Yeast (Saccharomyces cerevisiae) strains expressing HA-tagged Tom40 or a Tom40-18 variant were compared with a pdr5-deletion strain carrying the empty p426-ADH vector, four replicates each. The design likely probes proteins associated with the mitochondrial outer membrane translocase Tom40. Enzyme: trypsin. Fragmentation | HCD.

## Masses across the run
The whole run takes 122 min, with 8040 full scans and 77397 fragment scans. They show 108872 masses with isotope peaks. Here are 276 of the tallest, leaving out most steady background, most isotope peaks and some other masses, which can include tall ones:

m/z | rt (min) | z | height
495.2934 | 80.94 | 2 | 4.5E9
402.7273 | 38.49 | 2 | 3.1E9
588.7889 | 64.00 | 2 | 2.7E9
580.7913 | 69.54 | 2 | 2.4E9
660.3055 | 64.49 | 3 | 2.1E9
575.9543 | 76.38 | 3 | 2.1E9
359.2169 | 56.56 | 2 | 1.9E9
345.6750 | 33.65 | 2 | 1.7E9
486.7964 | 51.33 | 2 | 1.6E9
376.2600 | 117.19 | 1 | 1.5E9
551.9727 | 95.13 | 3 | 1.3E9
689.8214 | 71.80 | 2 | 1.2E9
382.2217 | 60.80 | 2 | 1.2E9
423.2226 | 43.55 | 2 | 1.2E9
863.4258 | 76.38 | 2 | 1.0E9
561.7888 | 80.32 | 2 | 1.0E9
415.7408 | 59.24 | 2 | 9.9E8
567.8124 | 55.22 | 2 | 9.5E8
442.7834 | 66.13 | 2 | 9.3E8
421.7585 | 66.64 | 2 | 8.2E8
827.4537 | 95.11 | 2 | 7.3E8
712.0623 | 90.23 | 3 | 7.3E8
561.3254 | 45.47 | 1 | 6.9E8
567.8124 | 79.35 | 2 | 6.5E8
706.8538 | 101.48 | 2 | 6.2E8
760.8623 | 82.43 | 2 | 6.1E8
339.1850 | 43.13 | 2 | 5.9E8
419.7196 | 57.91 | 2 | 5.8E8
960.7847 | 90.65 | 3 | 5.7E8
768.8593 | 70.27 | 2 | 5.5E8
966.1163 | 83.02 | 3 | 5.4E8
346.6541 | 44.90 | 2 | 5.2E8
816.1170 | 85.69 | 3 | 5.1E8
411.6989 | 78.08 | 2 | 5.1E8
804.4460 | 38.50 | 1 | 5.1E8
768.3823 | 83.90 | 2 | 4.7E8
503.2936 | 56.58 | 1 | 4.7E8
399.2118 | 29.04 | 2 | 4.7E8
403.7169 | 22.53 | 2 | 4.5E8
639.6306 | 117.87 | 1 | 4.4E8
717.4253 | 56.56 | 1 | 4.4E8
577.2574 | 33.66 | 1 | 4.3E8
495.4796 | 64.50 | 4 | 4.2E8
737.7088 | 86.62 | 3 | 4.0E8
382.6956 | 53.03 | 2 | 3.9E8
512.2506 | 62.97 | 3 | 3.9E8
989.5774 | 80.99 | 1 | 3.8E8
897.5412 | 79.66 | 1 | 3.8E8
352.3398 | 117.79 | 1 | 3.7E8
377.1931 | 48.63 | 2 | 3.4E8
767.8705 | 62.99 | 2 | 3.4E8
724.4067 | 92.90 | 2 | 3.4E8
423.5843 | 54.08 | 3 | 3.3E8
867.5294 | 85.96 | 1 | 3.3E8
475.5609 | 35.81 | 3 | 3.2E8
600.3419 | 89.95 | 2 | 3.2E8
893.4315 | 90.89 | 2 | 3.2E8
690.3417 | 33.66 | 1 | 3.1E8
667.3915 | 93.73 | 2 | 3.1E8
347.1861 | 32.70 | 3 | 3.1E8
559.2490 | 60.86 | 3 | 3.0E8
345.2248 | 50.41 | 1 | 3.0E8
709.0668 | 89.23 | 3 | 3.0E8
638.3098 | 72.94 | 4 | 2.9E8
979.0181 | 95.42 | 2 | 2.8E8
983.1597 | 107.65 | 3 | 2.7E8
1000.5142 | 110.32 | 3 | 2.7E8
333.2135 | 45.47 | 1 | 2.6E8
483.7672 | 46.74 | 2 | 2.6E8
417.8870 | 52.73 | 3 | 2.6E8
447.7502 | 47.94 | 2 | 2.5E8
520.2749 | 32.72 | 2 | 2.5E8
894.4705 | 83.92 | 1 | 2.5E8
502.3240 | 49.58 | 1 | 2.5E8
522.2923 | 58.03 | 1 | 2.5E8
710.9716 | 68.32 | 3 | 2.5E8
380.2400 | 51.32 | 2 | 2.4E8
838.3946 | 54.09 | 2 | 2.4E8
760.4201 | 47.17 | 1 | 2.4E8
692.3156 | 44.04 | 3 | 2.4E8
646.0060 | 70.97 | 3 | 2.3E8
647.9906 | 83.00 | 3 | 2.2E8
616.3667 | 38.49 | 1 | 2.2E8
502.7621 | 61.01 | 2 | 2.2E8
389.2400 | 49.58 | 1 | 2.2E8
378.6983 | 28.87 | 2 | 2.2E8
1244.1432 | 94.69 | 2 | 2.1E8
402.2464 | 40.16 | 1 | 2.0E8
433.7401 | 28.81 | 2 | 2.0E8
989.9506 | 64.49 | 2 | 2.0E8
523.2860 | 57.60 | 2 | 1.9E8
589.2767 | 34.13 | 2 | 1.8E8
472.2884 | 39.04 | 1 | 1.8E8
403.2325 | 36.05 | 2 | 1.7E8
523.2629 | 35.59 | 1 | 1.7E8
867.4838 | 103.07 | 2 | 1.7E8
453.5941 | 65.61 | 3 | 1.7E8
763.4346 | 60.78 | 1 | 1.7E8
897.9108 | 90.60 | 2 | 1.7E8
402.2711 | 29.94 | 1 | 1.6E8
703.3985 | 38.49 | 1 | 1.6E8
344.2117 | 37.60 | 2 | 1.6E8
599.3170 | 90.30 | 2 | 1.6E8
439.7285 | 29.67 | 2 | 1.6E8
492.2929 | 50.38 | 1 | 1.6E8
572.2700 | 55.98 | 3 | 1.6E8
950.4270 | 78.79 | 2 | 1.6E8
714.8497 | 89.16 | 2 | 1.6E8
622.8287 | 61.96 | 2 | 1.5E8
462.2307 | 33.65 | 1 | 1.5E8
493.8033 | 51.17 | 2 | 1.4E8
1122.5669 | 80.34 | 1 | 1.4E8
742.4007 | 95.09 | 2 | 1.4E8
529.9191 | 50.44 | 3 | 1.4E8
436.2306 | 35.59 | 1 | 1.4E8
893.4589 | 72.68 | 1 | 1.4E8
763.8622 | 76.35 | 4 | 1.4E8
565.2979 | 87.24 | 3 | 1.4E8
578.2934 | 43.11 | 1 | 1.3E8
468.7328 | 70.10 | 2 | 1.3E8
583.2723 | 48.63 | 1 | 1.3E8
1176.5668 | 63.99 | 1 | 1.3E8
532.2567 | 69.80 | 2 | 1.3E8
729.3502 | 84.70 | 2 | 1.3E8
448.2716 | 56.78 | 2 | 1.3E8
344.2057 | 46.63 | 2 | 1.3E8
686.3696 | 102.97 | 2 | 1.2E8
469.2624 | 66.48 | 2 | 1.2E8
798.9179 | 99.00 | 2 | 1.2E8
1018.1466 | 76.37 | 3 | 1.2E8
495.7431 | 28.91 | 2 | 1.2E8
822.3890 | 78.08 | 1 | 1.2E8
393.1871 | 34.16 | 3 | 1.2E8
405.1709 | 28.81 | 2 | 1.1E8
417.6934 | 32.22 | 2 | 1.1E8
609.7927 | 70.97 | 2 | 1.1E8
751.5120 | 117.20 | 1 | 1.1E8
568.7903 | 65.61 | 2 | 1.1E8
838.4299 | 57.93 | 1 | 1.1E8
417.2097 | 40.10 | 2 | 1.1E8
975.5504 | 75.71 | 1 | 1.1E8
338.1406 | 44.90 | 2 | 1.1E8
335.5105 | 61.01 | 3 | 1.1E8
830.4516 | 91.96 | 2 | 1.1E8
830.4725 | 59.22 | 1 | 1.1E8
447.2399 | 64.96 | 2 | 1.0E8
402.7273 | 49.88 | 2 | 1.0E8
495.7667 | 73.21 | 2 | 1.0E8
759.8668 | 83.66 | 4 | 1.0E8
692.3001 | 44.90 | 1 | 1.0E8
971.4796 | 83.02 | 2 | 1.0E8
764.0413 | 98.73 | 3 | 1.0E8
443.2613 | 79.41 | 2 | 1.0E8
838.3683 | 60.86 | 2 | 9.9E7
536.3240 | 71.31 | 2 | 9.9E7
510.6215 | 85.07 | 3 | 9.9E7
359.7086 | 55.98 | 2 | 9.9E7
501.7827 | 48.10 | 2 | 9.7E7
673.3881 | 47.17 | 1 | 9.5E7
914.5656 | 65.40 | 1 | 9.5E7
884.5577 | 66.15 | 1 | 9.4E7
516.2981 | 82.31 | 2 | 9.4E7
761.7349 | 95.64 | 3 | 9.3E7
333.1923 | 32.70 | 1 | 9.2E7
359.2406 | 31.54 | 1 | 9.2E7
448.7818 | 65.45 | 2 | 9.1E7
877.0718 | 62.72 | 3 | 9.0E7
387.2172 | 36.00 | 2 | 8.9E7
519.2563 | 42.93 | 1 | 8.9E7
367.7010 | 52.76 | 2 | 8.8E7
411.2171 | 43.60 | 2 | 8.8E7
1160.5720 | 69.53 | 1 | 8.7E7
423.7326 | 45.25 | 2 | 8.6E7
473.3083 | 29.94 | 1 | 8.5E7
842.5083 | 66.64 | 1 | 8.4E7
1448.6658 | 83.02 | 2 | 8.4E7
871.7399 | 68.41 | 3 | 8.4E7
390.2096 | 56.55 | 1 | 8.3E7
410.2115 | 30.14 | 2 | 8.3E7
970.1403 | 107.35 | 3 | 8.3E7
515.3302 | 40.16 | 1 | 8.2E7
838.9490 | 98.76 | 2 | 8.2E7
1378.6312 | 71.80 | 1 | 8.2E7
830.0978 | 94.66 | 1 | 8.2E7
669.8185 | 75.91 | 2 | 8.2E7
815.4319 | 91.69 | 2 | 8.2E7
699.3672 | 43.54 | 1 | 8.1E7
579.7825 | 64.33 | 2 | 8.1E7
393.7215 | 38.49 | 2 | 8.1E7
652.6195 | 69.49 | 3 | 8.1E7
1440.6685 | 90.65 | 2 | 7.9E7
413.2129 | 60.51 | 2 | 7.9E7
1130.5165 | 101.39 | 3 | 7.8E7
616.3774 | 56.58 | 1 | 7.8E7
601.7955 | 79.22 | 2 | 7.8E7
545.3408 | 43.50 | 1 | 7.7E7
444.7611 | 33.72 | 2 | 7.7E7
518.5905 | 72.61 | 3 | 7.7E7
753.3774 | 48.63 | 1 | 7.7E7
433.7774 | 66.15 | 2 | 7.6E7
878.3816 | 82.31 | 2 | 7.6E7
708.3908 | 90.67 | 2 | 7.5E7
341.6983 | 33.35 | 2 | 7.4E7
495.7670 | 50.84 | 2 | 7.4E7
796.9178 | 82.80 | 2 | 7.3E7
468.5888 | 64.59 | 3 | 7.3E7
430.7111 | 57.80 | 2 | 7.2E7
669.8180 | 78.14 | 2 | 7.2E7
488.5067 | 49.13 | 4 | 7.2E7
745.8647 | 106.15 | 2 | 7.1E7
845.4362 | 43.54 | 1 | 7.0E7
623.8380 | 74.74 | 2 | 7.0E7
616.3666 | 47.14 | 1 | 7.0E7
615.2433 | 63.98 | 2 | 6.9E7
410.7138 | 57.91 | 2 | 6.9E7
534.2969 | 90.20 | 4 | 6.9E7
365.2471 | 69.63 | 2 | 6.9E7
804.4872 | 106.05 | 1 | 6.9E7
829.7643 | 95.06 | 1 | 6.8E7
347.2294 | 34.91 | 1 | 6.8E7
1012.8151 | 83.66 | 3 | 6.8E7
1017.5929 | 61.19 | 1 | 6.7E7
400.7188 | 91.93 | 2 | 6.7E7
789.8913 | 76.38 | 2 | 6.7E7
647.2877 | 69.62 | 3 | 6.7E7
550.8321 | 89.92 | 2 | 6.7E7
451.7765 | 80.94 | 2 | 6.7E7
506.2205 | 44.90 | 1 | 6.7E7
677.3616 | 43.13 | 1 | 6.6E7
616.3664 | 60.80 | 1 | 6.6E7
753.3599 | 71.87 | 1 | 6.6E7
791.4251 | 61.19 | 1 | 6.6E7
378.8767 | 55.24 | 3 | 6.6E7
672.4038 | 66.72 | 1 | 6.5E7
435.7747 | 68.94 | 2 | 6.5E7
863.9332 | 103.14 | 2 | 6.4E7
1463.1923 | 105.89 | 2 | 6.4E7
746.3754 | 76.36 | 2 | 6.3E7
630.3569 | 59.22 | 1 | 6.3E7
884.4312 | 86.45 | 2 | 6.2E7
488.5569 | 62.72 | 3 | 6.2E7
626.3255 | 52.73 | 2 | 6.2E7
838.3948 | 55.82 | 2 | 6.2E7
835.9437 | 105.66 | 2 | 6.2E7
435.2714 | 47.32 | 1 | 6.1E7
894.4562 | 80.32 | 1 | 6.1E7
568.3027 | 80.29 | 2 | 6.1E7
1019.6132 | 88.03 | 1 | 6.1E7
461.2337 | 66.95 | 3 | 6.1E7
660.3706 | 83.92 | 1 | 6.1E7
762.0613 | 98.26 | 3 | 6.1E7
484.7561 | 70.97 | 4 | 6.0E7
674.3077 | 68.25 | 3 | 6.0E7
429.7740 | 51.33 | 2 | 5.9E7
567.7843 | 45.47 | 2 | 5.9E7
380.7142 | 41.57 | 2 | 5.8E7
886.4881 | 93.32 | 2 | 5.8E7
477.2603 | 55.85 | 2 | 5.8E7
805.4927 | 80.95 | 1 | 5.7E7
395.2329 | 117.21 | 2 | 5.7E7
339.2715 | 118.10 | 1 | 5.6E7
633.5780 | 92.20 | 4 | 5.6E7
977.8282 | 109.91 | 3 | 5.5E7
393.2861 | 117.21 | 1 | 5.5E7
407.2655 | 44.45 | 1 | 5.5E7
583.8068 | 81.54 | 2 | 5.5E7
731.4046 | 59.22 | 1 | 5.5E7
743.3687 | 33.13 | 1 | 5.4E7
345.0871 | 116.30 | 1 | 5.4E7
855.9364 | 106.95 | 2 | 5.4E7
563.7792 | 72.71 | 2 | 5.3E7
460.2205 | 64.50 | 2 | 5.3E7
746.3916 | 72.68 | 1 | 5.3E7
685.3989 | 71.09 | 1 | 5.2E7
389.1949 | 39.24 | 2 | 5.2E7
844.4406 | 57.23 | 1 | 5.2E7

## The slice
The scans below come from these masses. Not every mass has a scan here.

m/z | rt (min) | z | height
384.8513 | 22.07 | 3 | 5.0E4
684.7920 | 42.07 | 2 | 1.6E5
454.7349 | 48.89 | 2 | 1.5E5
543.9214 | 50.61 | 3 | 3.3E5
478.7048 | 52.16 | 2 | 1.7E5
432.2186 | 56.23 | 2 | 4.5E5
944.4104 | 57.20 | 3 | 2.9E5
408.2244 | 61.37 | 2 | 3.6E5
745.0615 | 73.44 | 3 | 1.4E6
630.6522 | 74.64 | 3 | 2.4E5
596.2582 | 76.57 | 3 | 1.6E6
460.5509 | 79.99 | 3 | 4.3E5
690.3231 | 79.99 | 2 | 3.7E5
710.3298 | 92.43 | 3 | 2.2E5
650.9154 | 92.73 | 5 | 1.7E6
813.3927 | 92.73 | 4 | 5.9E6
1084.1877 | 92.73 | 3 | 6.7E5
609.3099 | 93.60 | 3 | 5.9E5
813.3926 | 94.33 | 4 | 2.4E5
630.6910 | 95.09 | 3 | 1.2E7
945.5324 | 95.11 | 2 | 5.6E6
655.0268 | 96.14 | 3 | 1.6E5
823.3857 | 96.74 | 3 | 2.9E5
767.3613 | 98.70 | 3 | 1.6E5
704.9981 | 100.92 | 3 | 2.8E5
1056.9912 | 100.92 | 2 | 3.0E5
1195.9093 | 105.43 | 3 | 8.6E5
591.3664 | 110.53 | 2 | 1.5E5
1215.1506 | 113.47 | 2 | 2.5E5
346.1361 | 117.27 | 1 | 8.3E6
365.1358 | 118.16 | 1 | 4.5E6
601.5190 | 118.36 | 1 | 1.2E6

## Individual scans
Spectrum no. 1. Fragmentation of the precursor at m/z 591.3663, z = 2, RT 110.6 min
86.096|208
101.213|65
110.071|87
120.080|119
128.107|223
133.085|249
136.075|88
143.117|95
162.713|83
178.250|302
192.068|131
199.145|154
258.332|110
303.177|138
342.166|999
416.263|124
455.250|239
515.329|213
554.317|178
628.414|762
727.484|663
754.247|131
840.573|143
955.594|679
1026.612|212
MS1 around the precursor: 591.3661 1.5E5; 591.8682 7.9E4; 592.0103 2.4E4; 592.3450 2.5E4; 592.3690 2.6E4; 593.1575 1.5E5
Peptide matches:
#1 (ac)-IADIVLVLGAR (confidence 0.90)
Assignments:
86.096|208 (imm L/I)
101.213|65 (?)
110.071|87 (?)
120.080|119 (?)
128.107|223 (a1)
133.085|249 (?)
136.075|88 (?)
143.117|95 (?)
162.713|83 (?)
178.250|302 (?)
192.068|131 (?)
199.145|154 (a2)
258.332|110 (?)
303.177|138 (y3)
342.166|999 (b3)
416.263|124 (y4)
455.250|239 (b4)
515.329|213 (y5)
554.317|178 (b5)
628.414|762 (y6)
727.484|663 (y7)
754.247|131 (?)
840.573|143 (y8)
955.594|679 (y9)
1026.612|212 (?)

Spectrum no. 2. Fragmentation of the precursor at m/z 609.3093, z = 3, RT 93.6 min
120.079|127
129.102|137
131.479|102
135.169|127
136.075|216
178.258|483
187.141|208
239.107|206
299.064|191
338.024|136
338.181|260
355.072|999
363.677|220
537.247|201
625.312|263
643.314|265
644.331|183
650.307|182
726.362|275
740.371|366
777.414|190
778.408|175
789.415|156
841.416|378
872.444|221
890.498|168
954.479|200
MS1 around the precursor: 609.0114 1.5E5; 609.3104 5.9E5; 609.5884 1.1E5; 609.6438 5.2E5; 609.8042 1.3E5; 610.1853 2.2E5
Peptide matches:
#1 THVFSATQLTAM(ox)FIDK (confidence 0.90)
Assignments:
120.079|127 (imm F)
129.102|137 (y1-H2O)
131.479|102 (?)
135.169|127 (?)
136.075|216 (?)
178.258|483 (?)
187.141|208 (?)
239.107|206 (?)
299.064|191 (?)
338.024|136 (?)
338.181|260 (b3)
355.072|999 (?)
363.677|220 (b7-H2O++)
537.247|201 (?)
625.312|263 (b6-H2O)
643.314|265 (b6)
644.331|183 (?)
650.307|182 (?)
726.362|275 (b13++)
740.371|366 (y6)
777.414|190 (y7-CH4SO)
778.408|175 (?)
789.415|156 (?)
841.416|378 (y7)
872.444|221 (?)
890.498|168 (y8-CH4SO)
954.479|200 (y8)

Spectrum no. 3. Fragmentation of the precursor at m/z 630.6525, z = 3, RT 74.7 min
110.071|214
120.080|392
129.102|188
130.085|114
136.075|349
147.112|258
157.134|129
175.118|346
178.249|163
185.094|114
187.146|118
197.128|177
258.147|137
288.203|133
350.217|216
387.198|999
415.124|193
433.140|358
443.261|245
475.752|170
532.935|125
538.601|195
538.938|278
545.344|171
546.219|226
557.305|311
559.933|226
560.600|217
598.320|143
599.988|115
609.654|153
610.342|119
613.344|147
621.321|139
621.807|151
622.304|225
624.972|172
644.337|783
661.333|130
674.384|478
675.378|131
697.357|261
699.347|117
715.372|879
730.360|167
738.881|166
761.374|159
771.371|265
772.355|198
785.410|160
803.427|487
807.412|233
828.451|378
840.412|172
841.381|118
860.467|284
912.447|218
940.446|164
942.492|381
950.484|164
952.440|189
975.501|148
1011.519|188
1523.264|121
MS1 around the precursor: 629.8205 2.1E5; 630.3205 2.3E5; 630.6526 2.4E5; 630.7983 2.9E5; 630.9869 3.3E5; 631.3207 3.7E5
Peptide matches:
#1 VLHM(ox)LSENFEEEIRK (confidence 0.99)
Assignments:
110.071|214 (imm H)
120.080|392 (imm F)
129.102|188 (y1-H2O)
130.085|114 (y1-NH3)
136.075|349 (?)
147.112|258 (y1)
157.134|129 (?)
175.118|346 (?)
178.249|163 (?)
185.094|114 (?)
187.146|118 (?)
197.128|177 (?)
258.147|137 (?)
288.203|133 (?)
350.217|216 (b3)
387.198|999 (?)
415.124|193 (?)
433.140|358 (?)
443.261|245 (?)
475.752|170 (y7++)
532.935|125 (?)
538.601|195 (?)
538.938|278 (?)
545.344|171 (y4)
546.219|226 (?)
557.305|311 (?)
559.933|226 (y13+++)
560.600|217 (?)
598.320|143 (?)
599.988|115 (?)
609.654|153 (?)
610.342|119 (b5)
613.344|147 (?)
621.321|139 (?)
621.807|151 (?)
622.304|225 (?)
624.972|172 (p-NH3+++)
644.337|783 (?)
661.333|130 (?)
674.384|478 (y5)
675.378|131 (?)
697.357|261 (b6)
699.347|117 (?)
715.372|879 (?)
730.360|167 (?)
738.881|166 (?)
761.374|159 (?)
771.371|265 (?)
772.355|198 (?)
785.410|160 (y6-H2O)
803.427|487 (y6)
807.412|233 (?)
828.451|378 (?)
840.412|172 (?)
841.381|118 (?)
860.467|284 (?)
912.447|218 (?)
940.446|164 (b8)
942.492|381 (?)
950.484|164 (y7)
952.440|189 (?)
975.501|148 (?)
1011.519|188 (?)
1523.264|121 (?)

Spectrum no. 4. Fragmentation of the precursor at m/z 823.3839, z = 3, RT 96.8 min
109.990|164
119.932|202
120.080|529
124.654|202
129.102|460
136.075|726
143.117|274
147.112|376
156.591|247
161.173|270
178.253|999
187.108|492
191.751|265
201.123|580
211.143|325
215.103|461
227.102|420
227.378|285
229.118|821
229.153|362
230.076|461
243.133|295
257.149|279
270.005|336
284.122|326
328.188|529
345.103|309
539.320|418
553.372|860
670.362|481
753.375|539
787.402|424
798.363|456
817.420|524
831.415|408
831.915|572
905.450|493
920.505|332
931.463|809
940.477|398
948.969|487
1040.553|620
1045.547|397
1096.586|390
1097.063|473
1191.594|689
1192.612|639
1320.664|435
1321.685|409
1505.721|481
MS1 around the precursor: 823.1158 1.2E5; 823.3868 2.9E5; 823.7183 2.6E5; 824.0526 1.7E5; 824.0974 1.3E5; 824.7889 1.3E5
Peptide matches:
#1 VDNDESFGVNAEFLNFHEAVSK (confidence 0.90)
Assignments:
109.990|164 (?)
119.932|202 (?)
120.080|529 (imm F)
124.654|202 (?)
129.102|460 (y1-H2O)
136.075|726 (?)
143.117|274 (?)
147.112|376 (y1)
156.591|247 (?)
161.173|270 (?)
178.253|999 (?)
187.108|492 (a2)
191.751|265 (?)
201.123|580 (?)
211.143|325 (?)
215.103|461 (b2)
227.102|420 (?)
227.378|285 (?)
229.118|821 (?)
229.153|362 (?)
230.076|461 (?)
243.133|295 (?)
257.149|279 (?)
270.005|336 (?)
284.122|326 (?)
328.188|529 (?)
345.103|309 (internal-DND)
539.320|418 (?)
553.372|860 (?)
670.362|481 (y6)
753.375|539 (y13++)
787.402|424 (?)
798.363|456 (?)
817.420|524 (y7)
831.415|408 (y15++)
831.915|572 (y15++ iso1)
905.450|493 (?)
920.505|332 (?)
931.463|809 (y8)
940.477|398 (?)
948.969|487 (?)
1040.553|620 (?)
1045.547|397 (?)
1096.586|390 (?)
1097.063|473 (?)
1191.594|689 (?)
1192.612|639 (?)
1320.664|435 (y11)
1321.685|409 (?)
1505.721|481 (y13)

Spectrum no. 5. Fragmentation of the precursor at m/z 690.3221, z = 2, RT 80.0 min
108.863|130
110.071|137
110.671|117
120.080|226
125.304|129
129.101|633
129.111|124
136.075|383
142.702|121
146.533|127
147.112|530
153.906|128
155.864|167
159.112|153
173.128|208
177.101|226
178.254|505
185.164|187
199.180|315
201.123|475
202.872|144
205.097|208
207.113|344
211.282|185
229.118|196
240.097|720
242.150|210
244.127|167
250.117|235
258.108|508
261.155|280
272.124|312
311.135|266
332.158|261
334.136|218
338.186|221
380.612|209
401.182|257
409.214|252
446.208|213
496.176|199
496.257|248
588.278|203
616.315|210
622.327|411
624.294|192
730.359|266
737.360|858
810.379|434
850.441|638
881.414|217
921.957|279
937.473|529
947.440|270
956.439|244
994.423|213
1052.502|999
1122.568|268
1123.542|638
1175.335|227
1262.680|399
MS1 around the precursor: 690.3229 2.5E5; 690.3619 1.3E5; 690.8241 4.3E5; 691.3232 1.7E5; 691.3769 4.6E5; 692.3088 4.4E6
Peptide matches:
#1 GFEVHWAEYNK (confidence 0.99)
Assignments:
108.863|130 (?)
110.071|137 (imm H)
110.671|117 (?)
120.080|226 (imm F)
125.304|129 (?)
129.101|633 (y1-H2O)
129.111|124 (?)
136.075|383 (imm Y)
142.702|121 (?)
146.533|127 (?)
147.112|530 (y1)
153.906|128 (?)
155.864|167 (?)
159.112|153 (?)
173.128|208 (?)
177.101|226 (a2)
178.254|505 (?)
185.164|187 (?)
199.180|315 (?)
201.123|475 (?)
202.872|144 (?)
205.097|208 (b2)
207.113|344 (?)
211.282|185 (?)
229.118|196 (?)
240.097|720 (?)
242.150|210 (?)
244.127|167 (y2-NH3)
250.117|235 (?)
258.108|508 (?)
261.155|280 (y2)
272.124|312 (?)
311.135|266 (?)
332.158|261 (?)
334.136|218 (b3)
338.186|221 (?)
380.612|209 (?)
401.182|257 (?)
409.214|252 (?)
446.208|213 (?)
496.176|199 (?)
496.257|248 (?)
588.278|203 (y9++)
616.315|210 (?)
622.327|411 (?)
624.294|192 (y5)
730.359|266 (?)
737.360|858 (?)
810.379|434 (y6)
850.441|638 (?)
881.414|217 (?)
921.957|279 (?)
937.473|529 (?)
947.440|270 (y7)
956.439|244 (b8)
994.423|213 (?)
1052.502|999 (?)
1122.568|268 (?)
1123.542|638 (?)
1175.335|227 (?)
1262.680|399 (?)

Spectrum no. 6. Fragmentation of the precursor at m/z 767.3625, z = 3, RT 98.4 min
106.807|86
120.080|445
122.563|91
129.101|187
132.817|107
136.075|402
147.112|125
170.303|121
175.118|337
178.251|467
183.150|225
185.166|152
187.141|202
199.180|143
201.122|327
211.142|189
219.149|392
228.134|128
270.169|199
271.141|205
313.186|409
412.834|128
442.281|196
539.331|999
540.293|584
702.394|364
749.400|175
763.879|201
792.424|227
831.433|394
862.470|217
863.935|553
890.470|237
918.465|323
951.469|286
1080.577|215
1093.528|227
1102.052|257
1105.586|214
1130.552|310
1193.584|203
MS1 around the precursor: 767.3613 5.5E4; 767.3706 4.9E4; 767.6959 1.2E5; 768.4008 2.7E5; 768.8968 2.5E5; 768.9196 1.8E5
Peptide matches: no reliable match

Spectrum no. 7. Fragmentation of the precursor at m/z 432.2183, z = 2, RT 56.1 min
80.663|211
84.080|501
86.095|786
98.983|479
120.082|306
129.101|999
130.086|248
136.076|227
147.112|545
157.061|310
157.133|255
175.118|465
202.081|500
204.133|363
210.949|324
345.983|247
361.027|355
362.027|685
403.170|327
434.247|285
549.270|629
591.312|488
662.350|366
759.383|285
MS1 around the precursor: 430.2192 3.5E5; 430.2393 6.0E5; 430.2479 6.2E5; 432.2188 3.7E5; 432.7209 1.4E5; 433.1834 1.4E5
Peptide matches:
#1 SNLDC[+71.0371]IK (confidence 0.90)
Assignments:
80.663|211 (?)
84.080|501 (imm K-NH3)
86.095|786 (imm L/I)
98.983|479 (?)
120.082|306 (?)
129.101|999 (y1-H2O)
130.086|248 (y1-NH3)
136.076|227 (?)
147.112|545 (y1)
157.061|310 (?)
157.133|255 (?)
175.118|465 (?)
202.081|500 (b2)
204.133|363 (?)
210.949|324 (?)
345.983|247 (?)
361.027|355 (?)
362.027|685 (?)
403.170|327 (?)
434.247|285 (y3)
549.270|629 (y4)
591.312|488 (?)
662.350|366 (y5)
759.383|285 (y6-NH3)

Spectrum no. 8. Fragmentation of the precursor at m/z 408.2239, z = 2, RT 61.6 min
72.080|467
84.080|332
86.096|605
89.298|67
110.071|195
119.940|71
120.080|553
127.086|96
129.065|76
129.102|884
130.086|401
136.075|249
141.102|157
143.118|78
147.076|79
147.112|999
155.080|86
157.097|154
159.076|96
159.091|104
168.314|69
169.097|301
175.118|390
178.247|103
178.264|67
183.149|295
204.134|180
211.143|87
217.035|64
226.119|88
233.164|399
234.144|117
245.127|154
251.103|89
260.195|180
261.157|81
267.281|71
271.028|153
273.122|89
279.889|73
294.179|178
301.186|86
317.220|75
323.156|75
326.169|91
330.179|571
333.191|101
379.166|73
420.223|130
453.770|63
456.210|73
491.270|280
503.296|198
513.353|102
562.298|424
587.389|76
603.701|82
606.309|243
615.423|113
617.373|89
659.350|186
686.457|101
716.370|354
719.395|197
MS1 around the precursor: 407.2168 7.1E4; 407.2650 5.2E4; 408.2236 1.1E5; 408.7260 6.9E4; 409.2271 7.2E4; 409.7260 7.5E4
Peptide matches:
#1 VGPAASWK (confidence 0.99)
Assignments:
72.080|467 (imm V)
84.080|332 (imm K-NH3)
86.096|605 (?)
89.298|67 (?)
110.071|195 (?)
119.940|71 (?)
120.080|553 (?)
127.086|96 (?)
129.065|76 (?)
129.102|884 (a2)
130.086|401 (y1-NH3)
136.075|249 (?)
141.102|157 (?)
143.118|78 (?)
147.076|79 (?)
147.112|999 (y1)
155.080|86 (?)
157.097|154 (b2)
159.076|96 (?)
159.091|104 (imm W)
168.314|69 (?)
169.097|301 (?)
175.118|390 (?)
178.247|103 (?)
178.264|67 (?)
183.149|295 (?)
204.134|180 (?)
211.143|87 (?)
217.035|64 (?)
226.119|88 (internal-GPA)
233.164|399 (?)
234.144|117 (?)
245.127|154 (?)
251.103|89 (?)
260.195|180 (?)
261.157|81 (?)
267.281|71 (?)
271.028|153 (?)
273.122|89 (?)
279.889|73 (?)
294.179|178 (?)
301.186|86 (?)
317.220|75 (?)
323.156|75 (?)
326.169|91 (?)
330.179|571 (y6++)
333.191|101 (y2)
379.166|73 (?)
420.223|130 (y3)
453.770|63 (?)
456.210|73 (?)
491.270|280 (?)
503.296|198 (?)
513.353|102 (?)
562.298|424 (y5)
587.389|76 (?)
603.701|82 (?)
606.309|243 (?)
615.423|113 (?)
617.373|89 (?)
659.350|186 (y6)
686.457|101 (?)
716.370|354 (y7)
719.395|197 (?)

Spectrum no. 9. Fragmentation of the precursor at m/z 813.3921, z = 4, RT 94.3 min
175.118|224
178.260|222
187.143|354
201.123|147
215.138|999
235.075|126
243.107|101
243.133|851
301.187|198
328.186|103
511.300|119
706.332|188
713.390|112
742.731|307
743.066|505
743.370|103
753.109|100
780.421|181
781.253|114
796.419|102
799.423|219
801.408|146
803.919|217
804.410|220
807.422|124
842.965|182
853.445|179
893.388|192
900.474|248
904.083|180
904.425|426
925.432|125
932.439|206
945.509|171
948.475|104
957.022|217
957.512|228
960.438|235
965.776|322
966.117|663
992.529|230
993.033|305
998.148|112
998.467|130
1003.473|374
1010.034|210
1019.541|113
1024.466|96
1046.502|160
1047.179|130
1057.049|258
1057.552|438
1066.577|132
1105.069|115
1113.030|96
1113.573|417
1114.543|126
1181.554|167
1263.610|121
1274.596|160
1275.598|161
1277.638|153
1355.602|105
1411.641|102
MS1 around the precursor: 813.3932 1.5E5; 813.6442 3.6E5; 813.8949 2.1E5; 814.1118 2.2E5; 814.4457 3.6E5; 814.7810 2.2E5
Peptide matches:
#1 LELGQGQYHSIEHYALHDNIMEEIEGPK (confidence 0.90)
Assignments:
175.118|224 (?)
178.260|222 (?)
187.143|354 (?)
201.123|147 (?)
215.138|999 (a2)
235.075|126 (?)
243.107|101 (internal-GQG)
243.133|851 (b2)
301.187|198 (y3)
328.186|103 (?)
511.300|119 (?)
706.332|188 (y12++)
713.390|112 (?)
742.731|307 (?)
743.066|505 (?)
743.370|103 (?)
753.109|100 (?)
780.421|181 (?)
781.253|114 (?)
796.419|102 (?)
799.423|219 (?)
801.408|146 (y7)
803.919|217 (?)
804.410|220 (?)
807.422|124 (?)
842.965|182 (?)
853.445|179 (?)
893.388|192 (?)
900.474|248 (?)
904.083|180 (y23+++)
904.425|426 (y23+++ iso1)
925.432|125 (?)
932.439|206 (y8)
945.509|171 (?)
948.475|104 (?)
957.022|217 (?)
957.512|228 (?)
960.438|235 (?)
965.776|322 (y25+++)
966.117|663 (y25+++ iso1)
992.529|230 (?)
993.033|305 (?)
998.148|112 (?)
998.467|130 (?)
1003.473|374 (y26+++)
1010.034|210 (?)
1019.541|113 (?)
1024.466|96 (?)
1046.502|160 (b18++)
1047.179|130 (?)
1057.049|258 (?)
1057.552|438 (?)
1066.577|132 (?)
1105.069|115 (?)
1113.030|96 (y19++)
1113.573|417 (?)
1114.543|126 (?)
1181.554|167 (y20++)
1263.610|121 (?)
1274.596|160 (y11)
1275.598|161 (y11 iso1)
1277.638|153 (?)
1355.602|105 (?)
1411.641|102 (y12)

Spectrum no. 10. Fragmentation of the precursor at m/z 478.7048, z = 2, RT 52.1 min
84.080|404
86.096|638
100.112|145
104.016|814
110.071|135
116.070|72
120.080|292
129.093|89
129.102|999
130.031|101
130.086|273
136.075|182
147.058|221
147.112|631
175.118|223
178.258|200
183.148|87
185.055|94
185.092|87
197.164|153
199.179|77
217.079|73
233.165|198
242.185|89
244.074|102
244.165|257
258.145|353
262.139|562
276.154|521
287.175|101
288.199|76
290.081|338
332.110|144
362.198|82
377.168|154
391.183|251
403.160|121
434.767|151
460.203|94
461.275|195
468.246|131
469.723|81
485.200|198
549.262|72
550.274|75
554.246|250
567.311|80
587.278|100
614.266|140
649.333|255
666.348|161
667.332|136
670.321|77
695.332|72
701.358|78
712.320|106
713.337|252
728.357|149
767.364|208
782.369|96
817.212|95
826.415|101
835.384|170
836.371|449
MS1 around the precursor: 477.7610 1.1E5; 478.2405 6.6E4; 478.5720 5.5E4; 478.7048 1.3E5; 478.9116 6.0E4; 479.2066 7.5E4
Peptide matches:
#1 C[+71.0371]DYLDEK (confidence 0.90)
Assignments:
84.080|404 (imm K-NH3)
86.096|638 (imm L/I)
100.112|145 (?)
104.016|814 (?)
110.071|135 (?)
116.070|72 (?)
120.080|292 (?)
129.093|89 (?)
129.102|999 (y1-H2O)
130.031|101 (?)
130.086|273 (y1-NH3)
136.075|182 (imm Y)
147.058|221 (a1)
147.112|631 (y1)
175.118|223 (?)
178.258|200 (?)
183.148|87 (?)
185.055|94 (?)
185.092|87 (?)
197.164|153 (?)
199.179|77 (?)
217.079|73 (?)
233.165|198 (?)
242.185|89 (?)
244.074|102 (?)
244.165|257 (?)
258.145|353 (y2-H2O)
262.139|562 (?)
276.154|521 (y2)
287.175|101 (?)
288.199|76 (?)
290.081|338 (b2)
332.110|144 (?)
362.198|82 (?)
377.168|154 (?)
391.183|251 (y3)
403.160|121 (?)
434.767|151 (?)
460.203|94 (?)
461.275|195 (?)
468.246|131 (?)
469.723|81 (?)
485.200|198 (?)
549.262|72 (?)
550.274|75 (?)
554.246|250 (?)
567.311|80 (?)
587.278|100 (?)
614.266|140 (?)
649.333|255 (?)
666.348|161 (?)
667.332|136 (y5)
670.321|77 (?)
695.332|72 (?)
701.358|78 (?)
712.320|106 (?)
713.337|252 (?)
728.357|149 (?)
767.364|208 (?)
782.369|96 (y6)
817.212|95 (?)
826.415|101 (?)
835.384|170 (?)
836.371|449 (?)

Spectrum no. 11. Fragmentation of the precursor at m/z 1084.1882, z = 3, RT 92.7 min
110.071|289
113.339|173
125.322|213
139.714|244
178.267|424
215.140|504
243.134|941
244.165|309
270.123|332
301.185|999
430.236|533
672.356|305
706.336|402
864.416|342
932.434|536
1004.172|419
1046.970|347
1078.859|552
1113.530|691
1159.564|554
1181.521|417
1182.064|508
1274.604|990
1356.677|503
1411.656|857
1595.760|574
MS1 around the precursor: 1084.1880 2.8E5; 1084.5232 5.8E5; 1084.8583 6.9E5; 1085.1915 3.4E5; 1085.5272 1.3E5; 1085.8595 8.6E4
Same neutral mass as scan 9, at another charge, but 2 min earlier. Recurring here: that scan's b2, y3, y8, y11, y12 and y12++.
Peptide matches:
#1 LELGQGQYHSIEHYALHDNIMEEIEGPK (confidence 0.90)
Assignments:
110.071|289 (imm H)
113.339|173 (?)
125.322|213 (?)
139.714|244 (?)
178.267|424 (?)
215.140|504 (a2)
243.134|941 (b2)
244.165|309 (y2)
270.123|332 (?)
301.185|999 (y3)
430.236|533 (y4)
672.356|305 (y6)
706.336|402 (y12++)
864.416|342 (?)
932.434|536 (y8)
1004.172|419 (?)
1046.970|347 (?)
1078.859|552 (?)
1113.530|691 (b10)
1159.564|554 (y10)
1181.521|417 (?)
1182.064|508 (?)
1274.604|990 (y11)
1356.677|503 (?)
1411.656|857 (y12)
1595.760|574 (y14)

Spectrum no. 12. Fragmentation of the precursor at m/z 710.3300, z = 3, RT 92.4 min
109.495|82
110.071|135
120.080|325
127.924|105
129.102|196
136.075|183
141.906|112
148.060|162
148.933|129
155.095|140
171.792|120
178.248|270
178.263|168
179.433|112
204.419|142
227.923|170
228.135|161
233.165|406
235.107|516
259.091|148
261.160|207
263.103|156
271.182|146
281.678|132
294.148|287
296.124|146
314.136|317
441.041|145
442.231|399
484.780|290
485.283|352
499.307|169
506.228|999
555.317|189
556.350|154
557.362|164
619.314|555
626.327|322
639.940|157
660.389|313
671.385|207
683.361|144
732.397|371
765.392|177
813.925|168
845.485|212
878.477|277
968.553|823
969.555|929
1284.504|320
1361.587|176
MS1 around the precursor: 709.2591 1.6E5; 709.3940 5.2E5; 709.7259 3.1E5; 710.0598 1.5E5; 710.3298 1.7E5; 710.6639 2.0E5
Peptide matches:
#1 DFSEENKDDGFLILPDM(ox)K (confidence 0.90)
Assignments:
109.495|82 (?)
110.071|135 (?)
120.080|325 (imm F)
127.924|105 (?)
129.102|196 (y1-H2O)
136.075|183 (?)
141.906|112 (?)
148.060|162 (?)
148.933|129 (?)
155.095|140 (?)
171.792|120 (?)
178.248|270 (?)
178.263|168 (?)
179.433|112 (?)
204.419|142 (?)
227.923|170 (?)
228.135|161 (?)
233.165|406 (?)
235.107|516 (a2)
259.091|148 (?)
261.160|207 (?)
263.103|156 (b2)
271.182|146 (?)
281.678|132 (?)
294.148|287 (y2)
296.124|146 (?)
314.136|317 (?)
441.041|145 (?)
442.231|399 (y4-CH4SO)
484.780|290 (?)
485.283|352 (?)
499.307|169 (?)
506.228|999 (y4)
555.317|189 (y5-CH4SO)
556.350|154 (?)
557.362|164 (?)
619.314|555 (y5)
626.327|322 (?)
639.940|157 (?)
660.389|313 (?)
671.385|207 (?)
683.361|144 (?)
732.397|371 (y6)
765.392|177 (?)
813.925|168 (?)
845.485|212 (y7)
878.477|277 (?)
968.553|823 (?)
969.555|929 (?)
1284.504|320 (b11)
1361.587|176 (?)

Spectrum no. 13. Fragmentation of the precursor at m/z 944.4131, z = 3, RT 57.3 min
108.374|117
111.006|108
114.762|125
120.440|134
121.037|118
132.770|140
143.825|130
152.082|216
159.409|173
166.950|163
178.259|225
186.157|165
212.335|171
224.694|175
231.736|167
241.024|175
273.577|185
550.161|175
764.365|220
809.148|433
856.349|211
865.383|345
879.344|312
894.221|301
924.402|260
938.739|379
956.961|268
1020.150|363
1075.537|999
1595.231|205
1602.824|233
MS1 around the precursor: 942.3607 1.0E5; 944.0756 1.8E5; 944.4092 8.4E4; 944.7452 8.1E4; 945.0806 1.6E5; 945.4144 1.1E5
Peptide matches: no confident match

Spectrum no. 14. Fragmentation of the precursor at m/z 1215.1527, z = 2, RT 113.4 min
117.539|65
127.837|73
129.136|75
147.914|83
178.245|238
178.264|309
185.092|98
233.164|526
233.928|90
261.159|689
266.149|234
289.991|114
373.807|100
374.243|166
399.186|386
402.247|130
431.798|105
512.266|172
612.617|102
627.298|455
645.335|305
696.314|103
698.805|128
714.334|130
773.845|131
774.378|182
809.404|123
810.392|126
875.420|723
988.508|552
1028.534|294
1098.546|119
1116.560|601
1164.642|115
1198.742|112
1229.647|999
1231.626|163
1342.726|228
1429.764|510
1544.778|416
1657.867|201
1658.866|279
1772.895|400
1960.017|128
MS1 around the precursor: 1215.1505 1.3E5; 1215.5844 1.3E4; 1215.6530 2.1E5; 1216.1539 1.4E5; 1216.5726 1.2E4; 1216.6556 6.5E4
Peptide matches:
#1 LFLPSVDLDSILQLTENELNR (confidence 0.99)
Assignments:
117.539|65 (?)
127.837|73 (?)
129.136|75 (?)
147.914|83 (?)
178.245|238 (?)
178.264|309 (?)
185.092|98 (internal-PS)
233.164|526 (a2)
233.928|90 (?)
261.159|689 (b2)
266.149|234 (?)
289.991|114 (?)
373.807|100 (?)
374.243|166 (b3)
399.186|386 (internal-PSVD)
402.247|130 (y3)
431.798|105 (?)
512.266|172 (?)
612.617|102 (?)
627.298|455 (internal-PSVDLD)
645.335|305 (y5)
696.314|103 (?)
698.805|128 (?)
714.334|130 (?)
773.845|131 (?)
774.378|182 (y6)
809.404|123 (?)
810.392|126 (?)
875.420|723 (y7)
988.508|552 (y8)
1028.534|294 (y18++)
1098.546|119 (y9-H2O)
1116.560|601 (y9)
1164.642|115 (?)
1198.742|112 (?)
1229.647|999 (y10)
1231.626|163 (?)
1342.726|228 (y11)
1429.764|510 (y12)
1544.778|416 (y13)
1657.867|201 (y14)
1658.866|279 (y14 iso1)
1772.895|400 (y15)
1960.017|128 (?)

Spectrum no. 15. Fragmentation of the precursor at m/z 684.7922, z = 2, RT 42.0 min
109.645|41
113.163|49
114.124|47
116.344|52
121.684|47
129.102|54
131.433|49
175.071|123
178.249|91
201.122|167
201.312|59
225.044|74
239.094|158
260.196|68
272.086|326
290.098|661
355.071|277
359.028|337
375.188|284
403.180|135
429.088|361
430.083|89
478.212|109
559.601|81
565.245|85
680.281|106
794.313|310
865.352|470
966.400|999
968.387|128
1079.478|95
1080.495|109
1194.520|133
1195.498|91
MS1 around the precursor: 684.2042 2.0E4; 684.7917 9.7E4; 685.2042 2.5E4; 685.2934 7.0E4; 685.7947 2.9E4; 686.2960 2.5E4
Peptide matches:
#1 SSDITANDSSDEK (confidence 0.99)
Assignments:
109.645|41 (?)
113.163|49 (?)
114.124|47 (?)
116.344|52 (?)
121.684|47 (?)
129.102|54 (y1-H2O)
131.433|49 (?)
175.071|123 (b2)
178.249|91 (?)
201.122|167 (?)
201.312|59 (?)
225.044|74 (?)
239.094|158 (?)
260.196|68 (?)
272.086|326 (b3-H2O)
290.098|661 (b3)
355.071|277 (?)
359.028|337 (?)
375.188|284 (a4)
403.180|135 (b4)
429.088|361 (?)
430.083|89 (?)
478.212|109 (y4)
559.601|81 (?)
565.245|85 (y5)
680.281|106 (y6)
794.313|310 (y7)
865.352|470 (y8)
966.400|999 (y9)
968.387|128 (?)
1079.478|95 (y10)
1080.495|109 (?)
1194.520|133 (y11)
1195.498|91 (?)

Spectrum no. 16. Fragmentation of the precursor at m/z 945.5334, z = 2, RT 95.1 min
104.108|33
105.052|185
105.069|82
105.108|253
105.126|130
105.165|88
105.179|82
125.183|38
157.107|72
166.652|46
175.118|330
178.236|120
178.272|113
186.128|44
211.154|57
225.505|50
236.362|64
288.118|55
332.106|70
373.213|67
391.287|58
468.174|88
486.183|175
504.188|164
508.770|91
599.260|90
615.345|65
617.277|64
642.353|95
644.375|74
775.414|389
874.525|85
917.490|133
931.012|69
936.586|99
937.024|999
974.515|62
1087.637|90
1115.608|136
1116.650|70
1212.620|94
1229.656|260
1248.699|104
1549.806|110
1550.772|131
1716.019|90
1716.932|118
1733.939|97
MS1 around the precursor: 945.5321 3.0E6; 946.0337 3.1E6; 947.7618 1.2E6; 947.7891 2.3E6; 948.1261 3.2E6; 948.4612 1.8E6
Peptide matches:
#1 RVLSGEFQVVNPYLLR (confidence 0.90)
Assignments:
104.108|33 (?)
105.052|185 (?)
105.069|82 (?)
105.108|253 (?)
105.126|130 (?)
105.165|88 (?)
105.179|82 (?)
125.183|38 (?)
157.107|72 (y1-H2O)
166.652|46 (?)
175.118|330 (y1)
178.236|120 (?)
178.272|113 (?)
186.128|44 (?)
211.154|57 (?)
225.505|50 (?)
236.362|64 (?)
288.118|55 (?)
332.106|70 (?)
373.213|67 (?)
391.287|58 (?)
468.174|88 (?)
486.183|175 (?)
504.188|164 (?)
508.770|91 (b9++)
599.260|90 (?)
615.345|65 (b11++)
617.277|64 (?)
642.353|95 (b6)
644.375|74 (y5-NH3)
775.414|389 (?)
874.525|85 (y7)
917.490|133 (b8)
931.012|69 (?)
936.586|99 (?)
937.024|999 (p-NH3++)
974.515|62 (?)
1087.637|90 (?)
1115.608|136 (b10)
1116.650|70 (?)
1212.620|94 (b11-NH3)
1229.656|260 (b11)
1248.699|104 (y10)
1549.806|110 (?)
1550.772|131 (?)
1716.019|90 (?)
1716.932|118 (y15-NH3)
1733.939|97 (y15)

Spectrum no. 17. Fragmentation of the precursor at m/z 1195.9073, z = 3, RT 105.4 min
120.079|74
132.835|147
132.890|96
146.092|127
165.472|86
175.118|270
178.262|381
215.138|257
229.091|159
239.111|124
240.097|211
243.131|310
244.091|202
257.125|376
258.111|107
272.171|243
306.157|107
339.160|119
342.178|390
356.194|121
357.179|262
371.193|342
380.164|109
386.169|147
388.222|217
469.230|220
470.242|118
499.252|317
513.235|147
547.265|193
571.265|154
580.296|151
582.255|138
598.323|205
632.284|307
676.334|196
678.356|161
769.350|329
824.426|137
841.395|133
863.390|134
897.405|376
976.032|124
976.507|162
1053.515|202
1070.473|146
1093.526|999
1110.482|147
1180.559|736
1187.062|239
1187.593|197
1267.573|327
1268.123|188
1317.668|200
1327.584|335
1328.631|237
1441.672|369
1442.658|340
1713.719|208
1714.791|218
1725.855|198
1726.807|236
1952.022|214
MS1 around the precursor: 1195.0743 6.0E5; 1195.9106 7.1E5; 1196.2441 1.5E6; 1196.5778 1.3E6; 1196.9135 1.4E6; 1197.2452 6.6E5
Peptide matches:
#1 LEQQVNELVNSINSEYGNLNFSPVQHYYMR (confidence 0.90)
Assignments:
120.079|74 (imm F)
132.835|147 (?)
132.890|96 (?)
146.092|127 (?)
165.472|86 (?)
175.118|270 (y1)
178.262|381 (?)
215.138|257 (a2)
229.091|159 (?)
239.111|124 (?)
240.097|211 (?)
243.131|310 (b2)
244.091|202 (?)
257.125|376 (?)
258.111|107 (?)
272.171|243 (?)
306.157|107 (y2)
339.160|119 (?)
342.178|390 (internal-QVN)
356.194|121 (internal-QQV)
357.179|262 (internal-NEL)
371.193|342 (b3)
380.164|109 (?)
386.169|147 (internal-EQQ)
388.222|217 (?)
469.230|220 (y3)
470.242|118 (?)
499.252|317 (b4)
513.235|147 (?)
547.265|193 (y8++)
571.265|154 (?)
580.296|151 (?)
582.255|138 (?)
598.323|205 (b5)
632.284|307 (y4)
676.334|196 (?)
678.356|161 (?)
769.350|329 (y5)
824.426|137 (?)
841.395|133 (b7)
863.390|134 (?)
897.405|376 (y6)
976.032|124 (?)
976.507|162 (?)
1053.515|202 (?)
1070.473|146 (?)
1093.526|999 (y8)
1110.482|147 (?)
1180.559|736 (y9)
1187.062|239 (?)
1187.593|197 (?)
1267.573|327 (?)
1268.123|188 (?)
1317.668|200 (?)
1327.584|335 (?)
1328.631|237 (?)
1441.672|369 (y11)
1442.658|340 (?)
1713.719|208 (?)
1714.791|218 (?)
1725.855|198 (?)
1726.807|236 (?)
1952.022|214 (?)

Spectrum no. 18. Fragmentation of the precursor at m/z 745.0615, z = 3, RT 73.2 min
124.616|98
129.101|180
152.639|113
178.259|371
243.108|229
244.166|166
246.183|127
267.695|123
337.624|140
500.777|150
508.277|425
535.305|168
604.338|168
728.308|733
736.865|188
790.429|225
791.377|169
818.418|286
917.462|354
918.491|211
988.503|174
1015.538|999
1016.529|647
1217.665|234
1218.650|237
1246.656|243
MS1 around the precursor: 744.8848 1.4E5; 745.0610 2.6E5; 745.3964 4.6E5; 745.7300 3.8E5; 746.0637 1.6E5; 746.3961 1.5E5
Peptide matches:
#1 YSKPDGGIVVTTPQSVATADVK (confidence 0.90)
Assignments:
124.616|98 (?)
129.101|180 (y1-H2O)
152.639|113 (?)
178.259|371 (?)
243.108|229 (?)
244.166|166 (?)
246.183|127 (y2)
267.695|123 (?)
337.624|140 (?)
500.777|150 (?)
508.277|425 (y10++)
535.305|168 (?)
604.338|168 (y6)
728.308|733 (?)
736.865|188 (?)
790.429|225 (y8)
791.377|169 (?)
818.418|286 (b8)
917.462|354 (b9)
918.491|211 (y9)
988.503|174 (?)
1015.538|999 (y10)
1016.529|647 (b10)
1217.665|234 (?)
1218.650|237 (b12)
1246.656|243 (?)

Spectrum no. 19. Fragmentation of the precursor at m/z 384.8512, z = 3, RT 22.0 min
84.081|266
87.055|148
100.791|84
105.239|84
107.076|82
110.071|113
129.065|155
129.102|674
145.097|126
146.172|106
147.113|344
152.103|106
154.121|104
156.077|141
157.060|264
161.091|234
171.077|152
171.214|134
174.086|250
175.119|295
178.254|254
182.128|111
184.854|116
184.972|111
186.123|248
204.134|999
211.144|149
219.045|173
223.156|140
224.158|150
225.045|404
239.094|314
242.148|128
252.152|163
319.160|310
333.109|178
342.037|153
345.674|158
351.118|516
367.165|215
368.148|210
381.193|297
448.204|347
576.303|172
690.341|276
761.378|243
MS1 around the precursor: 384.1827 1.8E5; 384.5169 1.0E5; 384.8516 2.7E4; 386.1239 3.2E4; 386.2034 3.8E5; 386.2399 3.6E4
Peptide matches:
#1 NSSTANKEDGK with an M+2 precursor (confidence 0.99)
Assignments:
84.081|266 (imm K-NH3)
87.055|148 (a1)
100.791|84 (?)
105.239|84 (?)
107.076|82 (?)
110.071|113 (?)
129.065|155 (?)
129.102|674 (y1-H2O)
145.097|126 (?)
146.172|106 (?)
147.113|344 (y1)
152.103|106 (?)
154.121|104 (?)
156.077|141 (?)
157.060|264 (?)
161.091|234 (?)
171.077|152 (?)
171.214|134 (?)
174.086|250 (a2)
175.119|295 (?)
178.254|254 (?)
182.128|111 (?)
184.854|116 (?)
184.972|111 (?)
186.123|248 (y2-H2O)
204.134|999 (y2)
211.144|149 (?)
219.045|173 (?)
223.156|140 (?)
224.158|150 (?)
225.045|404 (?)
239.094|314 (?)
242.148|128 (?)
252.152|163 (?)
319.160|310 (y3)
333.109|178 (?)
342.037|153 (?)
345.674|158 (y6++)
351.118|516 (?)
367.165|215 (?)
368.148|210 (?)
381.193|297 (y7++)
448.204|347 (y4)
576.303|172 (y5)
690.341|276 (y6)
761.378|243 (y7)

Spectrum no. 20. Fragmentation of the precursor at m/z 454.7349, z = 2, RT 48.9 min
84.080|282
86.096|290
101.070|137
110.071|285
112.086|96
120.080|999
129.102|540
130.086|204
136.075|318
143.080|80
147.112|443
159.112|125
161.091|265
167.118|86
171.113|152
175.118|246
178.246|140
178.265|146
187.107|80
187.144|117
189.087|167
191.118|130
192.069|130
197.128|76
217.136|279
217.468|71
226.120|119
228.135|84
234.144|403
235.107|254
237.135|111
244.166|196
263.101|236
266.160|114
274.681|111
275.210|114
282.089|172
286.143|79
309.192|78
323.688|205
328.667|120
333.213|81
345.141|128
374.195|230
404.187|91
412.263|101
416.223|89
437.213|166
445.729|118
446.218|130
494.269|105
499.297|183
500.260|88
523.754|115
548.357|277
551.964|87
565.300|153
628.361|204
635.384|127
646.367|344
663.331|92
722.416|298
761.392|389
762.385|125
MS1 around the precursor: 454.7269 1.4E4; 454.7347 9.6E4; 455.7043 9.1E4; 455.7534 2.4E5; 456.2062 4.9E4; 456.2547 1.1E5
Peptide matches:
#1 FDFSHKK (confidence 0.99)
Assignments:
84.080|282 (imm K-NH3)
86.096|290 (?)
101.070|137 (?)
110.071|285 (imm H)
112.086|96 (?)
120.080|999 (imm F)
129.102|540 (y1-H2O)
130.086|204 (y1-NH3)
136.075|318 (?)
143.080|80 (?)
147.112|443 (y1)
159.112|125 (?)
161.091|265 (?)
167.118|86 (?)
171.113|152 (?)
175.118|246 (?)
178.246|140 (?)
178.265|146 (?)
187.107|80 (?)
187.144|117 (?)
189.087|167 (?)
191.118|130 (?)
192.069|130 (?)
197.128|76 (?)
217.136|279 (?)
217.468|71 (?)
226.120|119 (?)
228.135|84 (?)
234.144|403 (?)
235.107|254 (a2)
237.135|111 (?)
244.166|196 (?)
263.101|236 (b2)
266.160|114 (?)
274.681|111 (?)
275.210|114 (y2)
282.089|172 (?)
286.143|79 (?)
309.192|78 (?)
323.688|205 (y5++)
328.667|120 (?)
333.213|81 (?)
345.141|128 (?)
374.195|230 (?)
404.187|91 (?)
412.263|101 (y3)
416.223|89 (?)
437.213|166 (?)
445.729|118 (p-H2O++)
446.218|130 (p-NH3++)
494.269|105 (?)
499.297|183 (y4)
500.260|88 (internal-FSHK)
523.754|115 (?)
548.357|277 (?)
551.964|87 (?)
565.300|153 (?)
628.361|204 (y5-H2O)
635.384|127 (?)
646.367|344 (y5)
663.331|92 (?)
722.416|298 (?)
761.392|389 (y6)
762.385|125 (?)

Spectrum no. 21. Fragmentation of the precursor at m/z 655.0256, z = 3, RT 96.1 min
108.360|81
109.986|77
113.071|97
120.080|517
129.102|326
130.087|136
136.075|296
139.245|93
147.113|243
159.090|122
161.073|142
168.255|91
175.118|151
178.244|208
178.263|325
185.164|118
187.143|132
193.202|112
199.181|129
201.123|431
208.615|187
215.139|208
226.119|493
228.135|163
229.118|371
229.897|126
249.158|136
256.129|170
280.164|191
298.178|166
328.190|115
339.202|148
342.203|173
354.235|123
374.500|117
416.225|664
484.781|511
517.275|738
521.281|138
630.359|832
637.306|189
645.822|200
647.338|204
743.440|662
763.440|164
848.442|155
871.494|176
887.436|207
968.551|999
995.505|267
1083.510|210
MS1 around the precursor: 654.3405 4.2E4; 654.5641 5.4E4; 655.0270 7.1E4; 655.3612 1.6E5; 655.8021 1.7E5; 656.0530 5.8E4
Peptide matches:
#1 YKDIINTFPQLITPSGR (confidence 0.99)
Assignments:
108.360|81 (?)
109.986|77 (?)
113.071|97 (?)
120.080|517 (imm F)
129.102|326 (?)
130.087|136 (?)
136.075|296 (imm Y)
139.245|93 (?)
147.113|243 (?)
159.090|122 (?)
161.073|142 (?)
168.255|91 (?)
175.118|151 (y1)
178.244|208 (?)
178.263|325 (?)
185.164|118 (?)
187.143|132 (internal-IT-CO)
193.202|112 (?)
199.181|129 (?)
201.123|431 (internal-DI-CO)
208.615|187 (y4++)
215.139|208 (internal-IT)
226.119|493 (internal-PQ)
228.135|163 (internal-IN)
229.118|371 (internal-DI)
229.897|126 (?)
249.158|136 (?)
256.129|170 (?)
280.164|191 (?)
298.178|166 (?)
328.190|115 (?)
339.202|148 (internal-PQL)
342.203|173 (internal-DII)
354.235|123 (?)
374.500|117 (?)
416.225|664 (y4)
484.781|511 (y9++)
517.275|738 (y5)
521.281|138 (?)
630.359|832 (y6)
637.306|189 (?)
645.822|200 (?)
647.338|204 (?)
743.440|662 (y7)
763.440|164 (?)
848.442|155 (b7)
871.494|176 (y8)
887.436|207 (?)
968.551|999 (y9)
995.505|267 (b8)
1083.510|210 (?)

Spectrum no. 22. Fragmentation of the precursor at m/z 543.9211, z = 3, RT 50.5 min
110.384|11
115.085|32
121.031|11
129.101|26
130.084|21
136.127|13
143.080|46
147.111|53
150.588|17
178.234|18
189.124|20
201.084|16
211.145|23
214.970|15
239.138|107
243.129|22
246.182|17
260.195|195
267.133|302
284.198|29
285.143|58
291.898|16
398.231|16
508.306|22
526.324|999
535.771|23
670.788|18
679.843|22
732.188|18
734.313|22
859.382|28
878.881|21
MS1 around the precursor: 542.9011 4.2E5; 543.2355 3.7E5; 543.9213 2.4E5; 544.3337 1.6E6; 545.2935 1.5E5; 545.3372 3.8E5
Peptide matches: unknown

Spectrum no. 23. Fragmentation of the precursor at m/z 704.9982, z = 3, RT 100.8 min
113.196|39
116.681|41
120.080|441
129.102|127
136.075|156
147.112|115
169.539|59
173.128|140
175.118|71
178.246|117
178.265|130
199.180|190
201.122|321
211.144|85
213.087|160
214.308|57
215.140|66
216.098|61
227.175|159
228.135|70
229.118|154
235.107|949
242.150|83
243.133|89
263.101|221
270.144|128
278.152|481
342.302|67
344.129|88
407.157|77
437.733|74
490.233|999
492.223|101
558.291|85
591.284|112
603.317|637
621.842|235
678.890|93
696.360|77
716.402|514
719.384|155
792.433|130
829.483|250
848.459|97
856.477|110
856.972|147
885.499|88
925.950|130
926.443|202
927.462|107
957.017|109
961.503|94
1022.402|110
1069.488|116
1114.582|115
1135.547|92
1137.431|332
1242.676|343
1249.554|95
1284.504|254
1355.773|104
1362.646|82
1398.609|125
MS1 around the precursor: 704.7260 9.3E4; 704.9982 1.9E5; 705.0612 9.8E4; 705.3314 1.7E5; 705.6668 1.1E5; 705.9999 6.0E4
Against scan 12, this peptide measures about 16.00 Da lighter. Shared peaks include that scan's b2 and b11. Moved by the same mass: scan 12's y2 to 278.152, y4 to 490.233, y5 to 603.317, y6 to 716.402, y7 to 829.483.
Peptide matches:
#1 DFSEENKDDGFLILPDMK (confidence 0.99)
Assignments:
113.196|39 (?)
116.681|41 (?)
120.080|441 (imm F)
129.102|127 (y1-H2O)
136.075|156 (?)
147.112|115 (y1)
169.539|59 (?)
173.128|140 (?)
175.118|71 (?)
178.246|117 (?)
178.265|130 (?)
199.180|190 (internal-LI-CO)
201.122|321 (?)
211.144|85 (internal-LP)
213.087|160 (internal-PD)
214.308|57 (?)
215.140|66 (?)
216.098|61 (?)
227.175|159 (internal-LI)
228.135|70 (?)
229.118|154 (?)
235.107|949 (a2)
242.150|83 (?)
243.133|89 (?)
263.101|221 (b2)
270.144|128 (?)
278.152|481 (y2)
342.302|67 (?)
344.129|88 (internal-PDM)
407.157|77 (?)
437.733|74 (?)
490.233|999 (y4)
492.223|101 (?)
558.291|85 (?)
591.284|112 (?)
603.317|637 (y5)
621.842|235 (?)
678.890|93 (?)
696.360|77 (y12++)
716.402|514 (y6)
719.384|155 (?)
792.433|130 (?)
829.483|250 (y7)
848.459|97 (?)
856.477|110 (?)
856.972|147 (?)
885.499|88 (?)
925.950|130 (y16++)
926.443|202 (?)
927.462|107 (?)
957.017|109 (?)
961.503|94 (?)
1022.402|110 (?)
1069.488|116 (?)
1114.582|115 (?)
1135.547|92 (?)
1137.431|332 (b10)
1242.676|343 (?)
1249.554|95 (?)
1284.504|254 (b11)
1355.773|104 (?)
1362.646|82 (?)
1398.609|125 (?)

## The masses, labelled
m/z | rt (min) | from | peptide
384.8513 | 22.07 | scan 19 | NSSTANKEDGK with an M+2 precursor
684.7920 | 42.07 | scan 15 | SSDITANDSSDEK
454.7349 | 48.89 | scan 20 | FDFSHKK
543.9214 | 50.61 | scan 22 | not assigned
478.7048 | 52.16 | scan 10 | C[+71.0371]DYLDEK
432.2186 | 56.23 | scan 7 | SNLDC[+71.0371]IK
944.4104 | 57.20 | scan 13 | not assigned
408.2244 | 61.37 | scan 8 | VGPAASWK
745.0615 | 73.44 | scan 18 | YSKPDGGIVVTTPQSVATADVK
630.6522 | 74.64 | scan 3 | VLHM(ox)LSENFEEEIRK
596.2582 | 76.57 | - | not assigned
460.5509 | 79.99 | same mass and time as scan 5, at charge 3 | GFEVHWAEYNK
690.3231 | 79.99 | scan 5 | GFEVHWAEYNK
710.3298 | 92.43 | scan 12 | DFSEENKDDGFLILPDM(ox)K
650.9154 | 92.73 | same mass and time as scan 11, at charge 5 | LELGQGQYHSIEHYALHDNIMEEIEGPK
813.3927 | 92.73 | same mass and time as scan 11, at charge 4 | LELGQGQYHSIEHYALHDNIMEEIEGPK
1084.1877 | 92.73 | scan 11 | LELGQGQYHSIEHYALHDNIMEEIEGPK
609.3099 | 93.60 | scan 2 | THVFSATQLTAM(ox)FIDK
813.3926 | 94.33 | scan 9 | LELGQGQYHSIEHYALHDNIMEEIEGPK
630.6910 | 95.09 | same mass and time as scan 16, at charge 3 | RVLSGEFQVVNPYLLR
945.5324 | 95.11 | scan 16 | RVLSGEFQVVNPYLLR
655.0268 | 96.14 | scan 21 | YKDIINTFPQLITPSGR
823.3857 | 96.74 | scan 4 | VDNDESFGVNAEFLNFHEAVSK
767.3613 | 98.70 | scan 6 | not assigned
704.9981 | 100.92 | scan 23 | DFSEENKDDGFLILPDMK
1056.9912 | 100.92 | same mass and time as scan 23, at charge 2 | DFSEENKDDGFLILPDMK
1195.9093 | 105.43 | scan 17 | LEQQVNELVNSINSEYGNLNFSPVQHYYMR
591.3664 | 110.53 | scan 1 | (ac)-IADIVLVLGAR
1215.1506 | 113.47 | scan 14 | LFLPSVDLDSILQLTENELNR
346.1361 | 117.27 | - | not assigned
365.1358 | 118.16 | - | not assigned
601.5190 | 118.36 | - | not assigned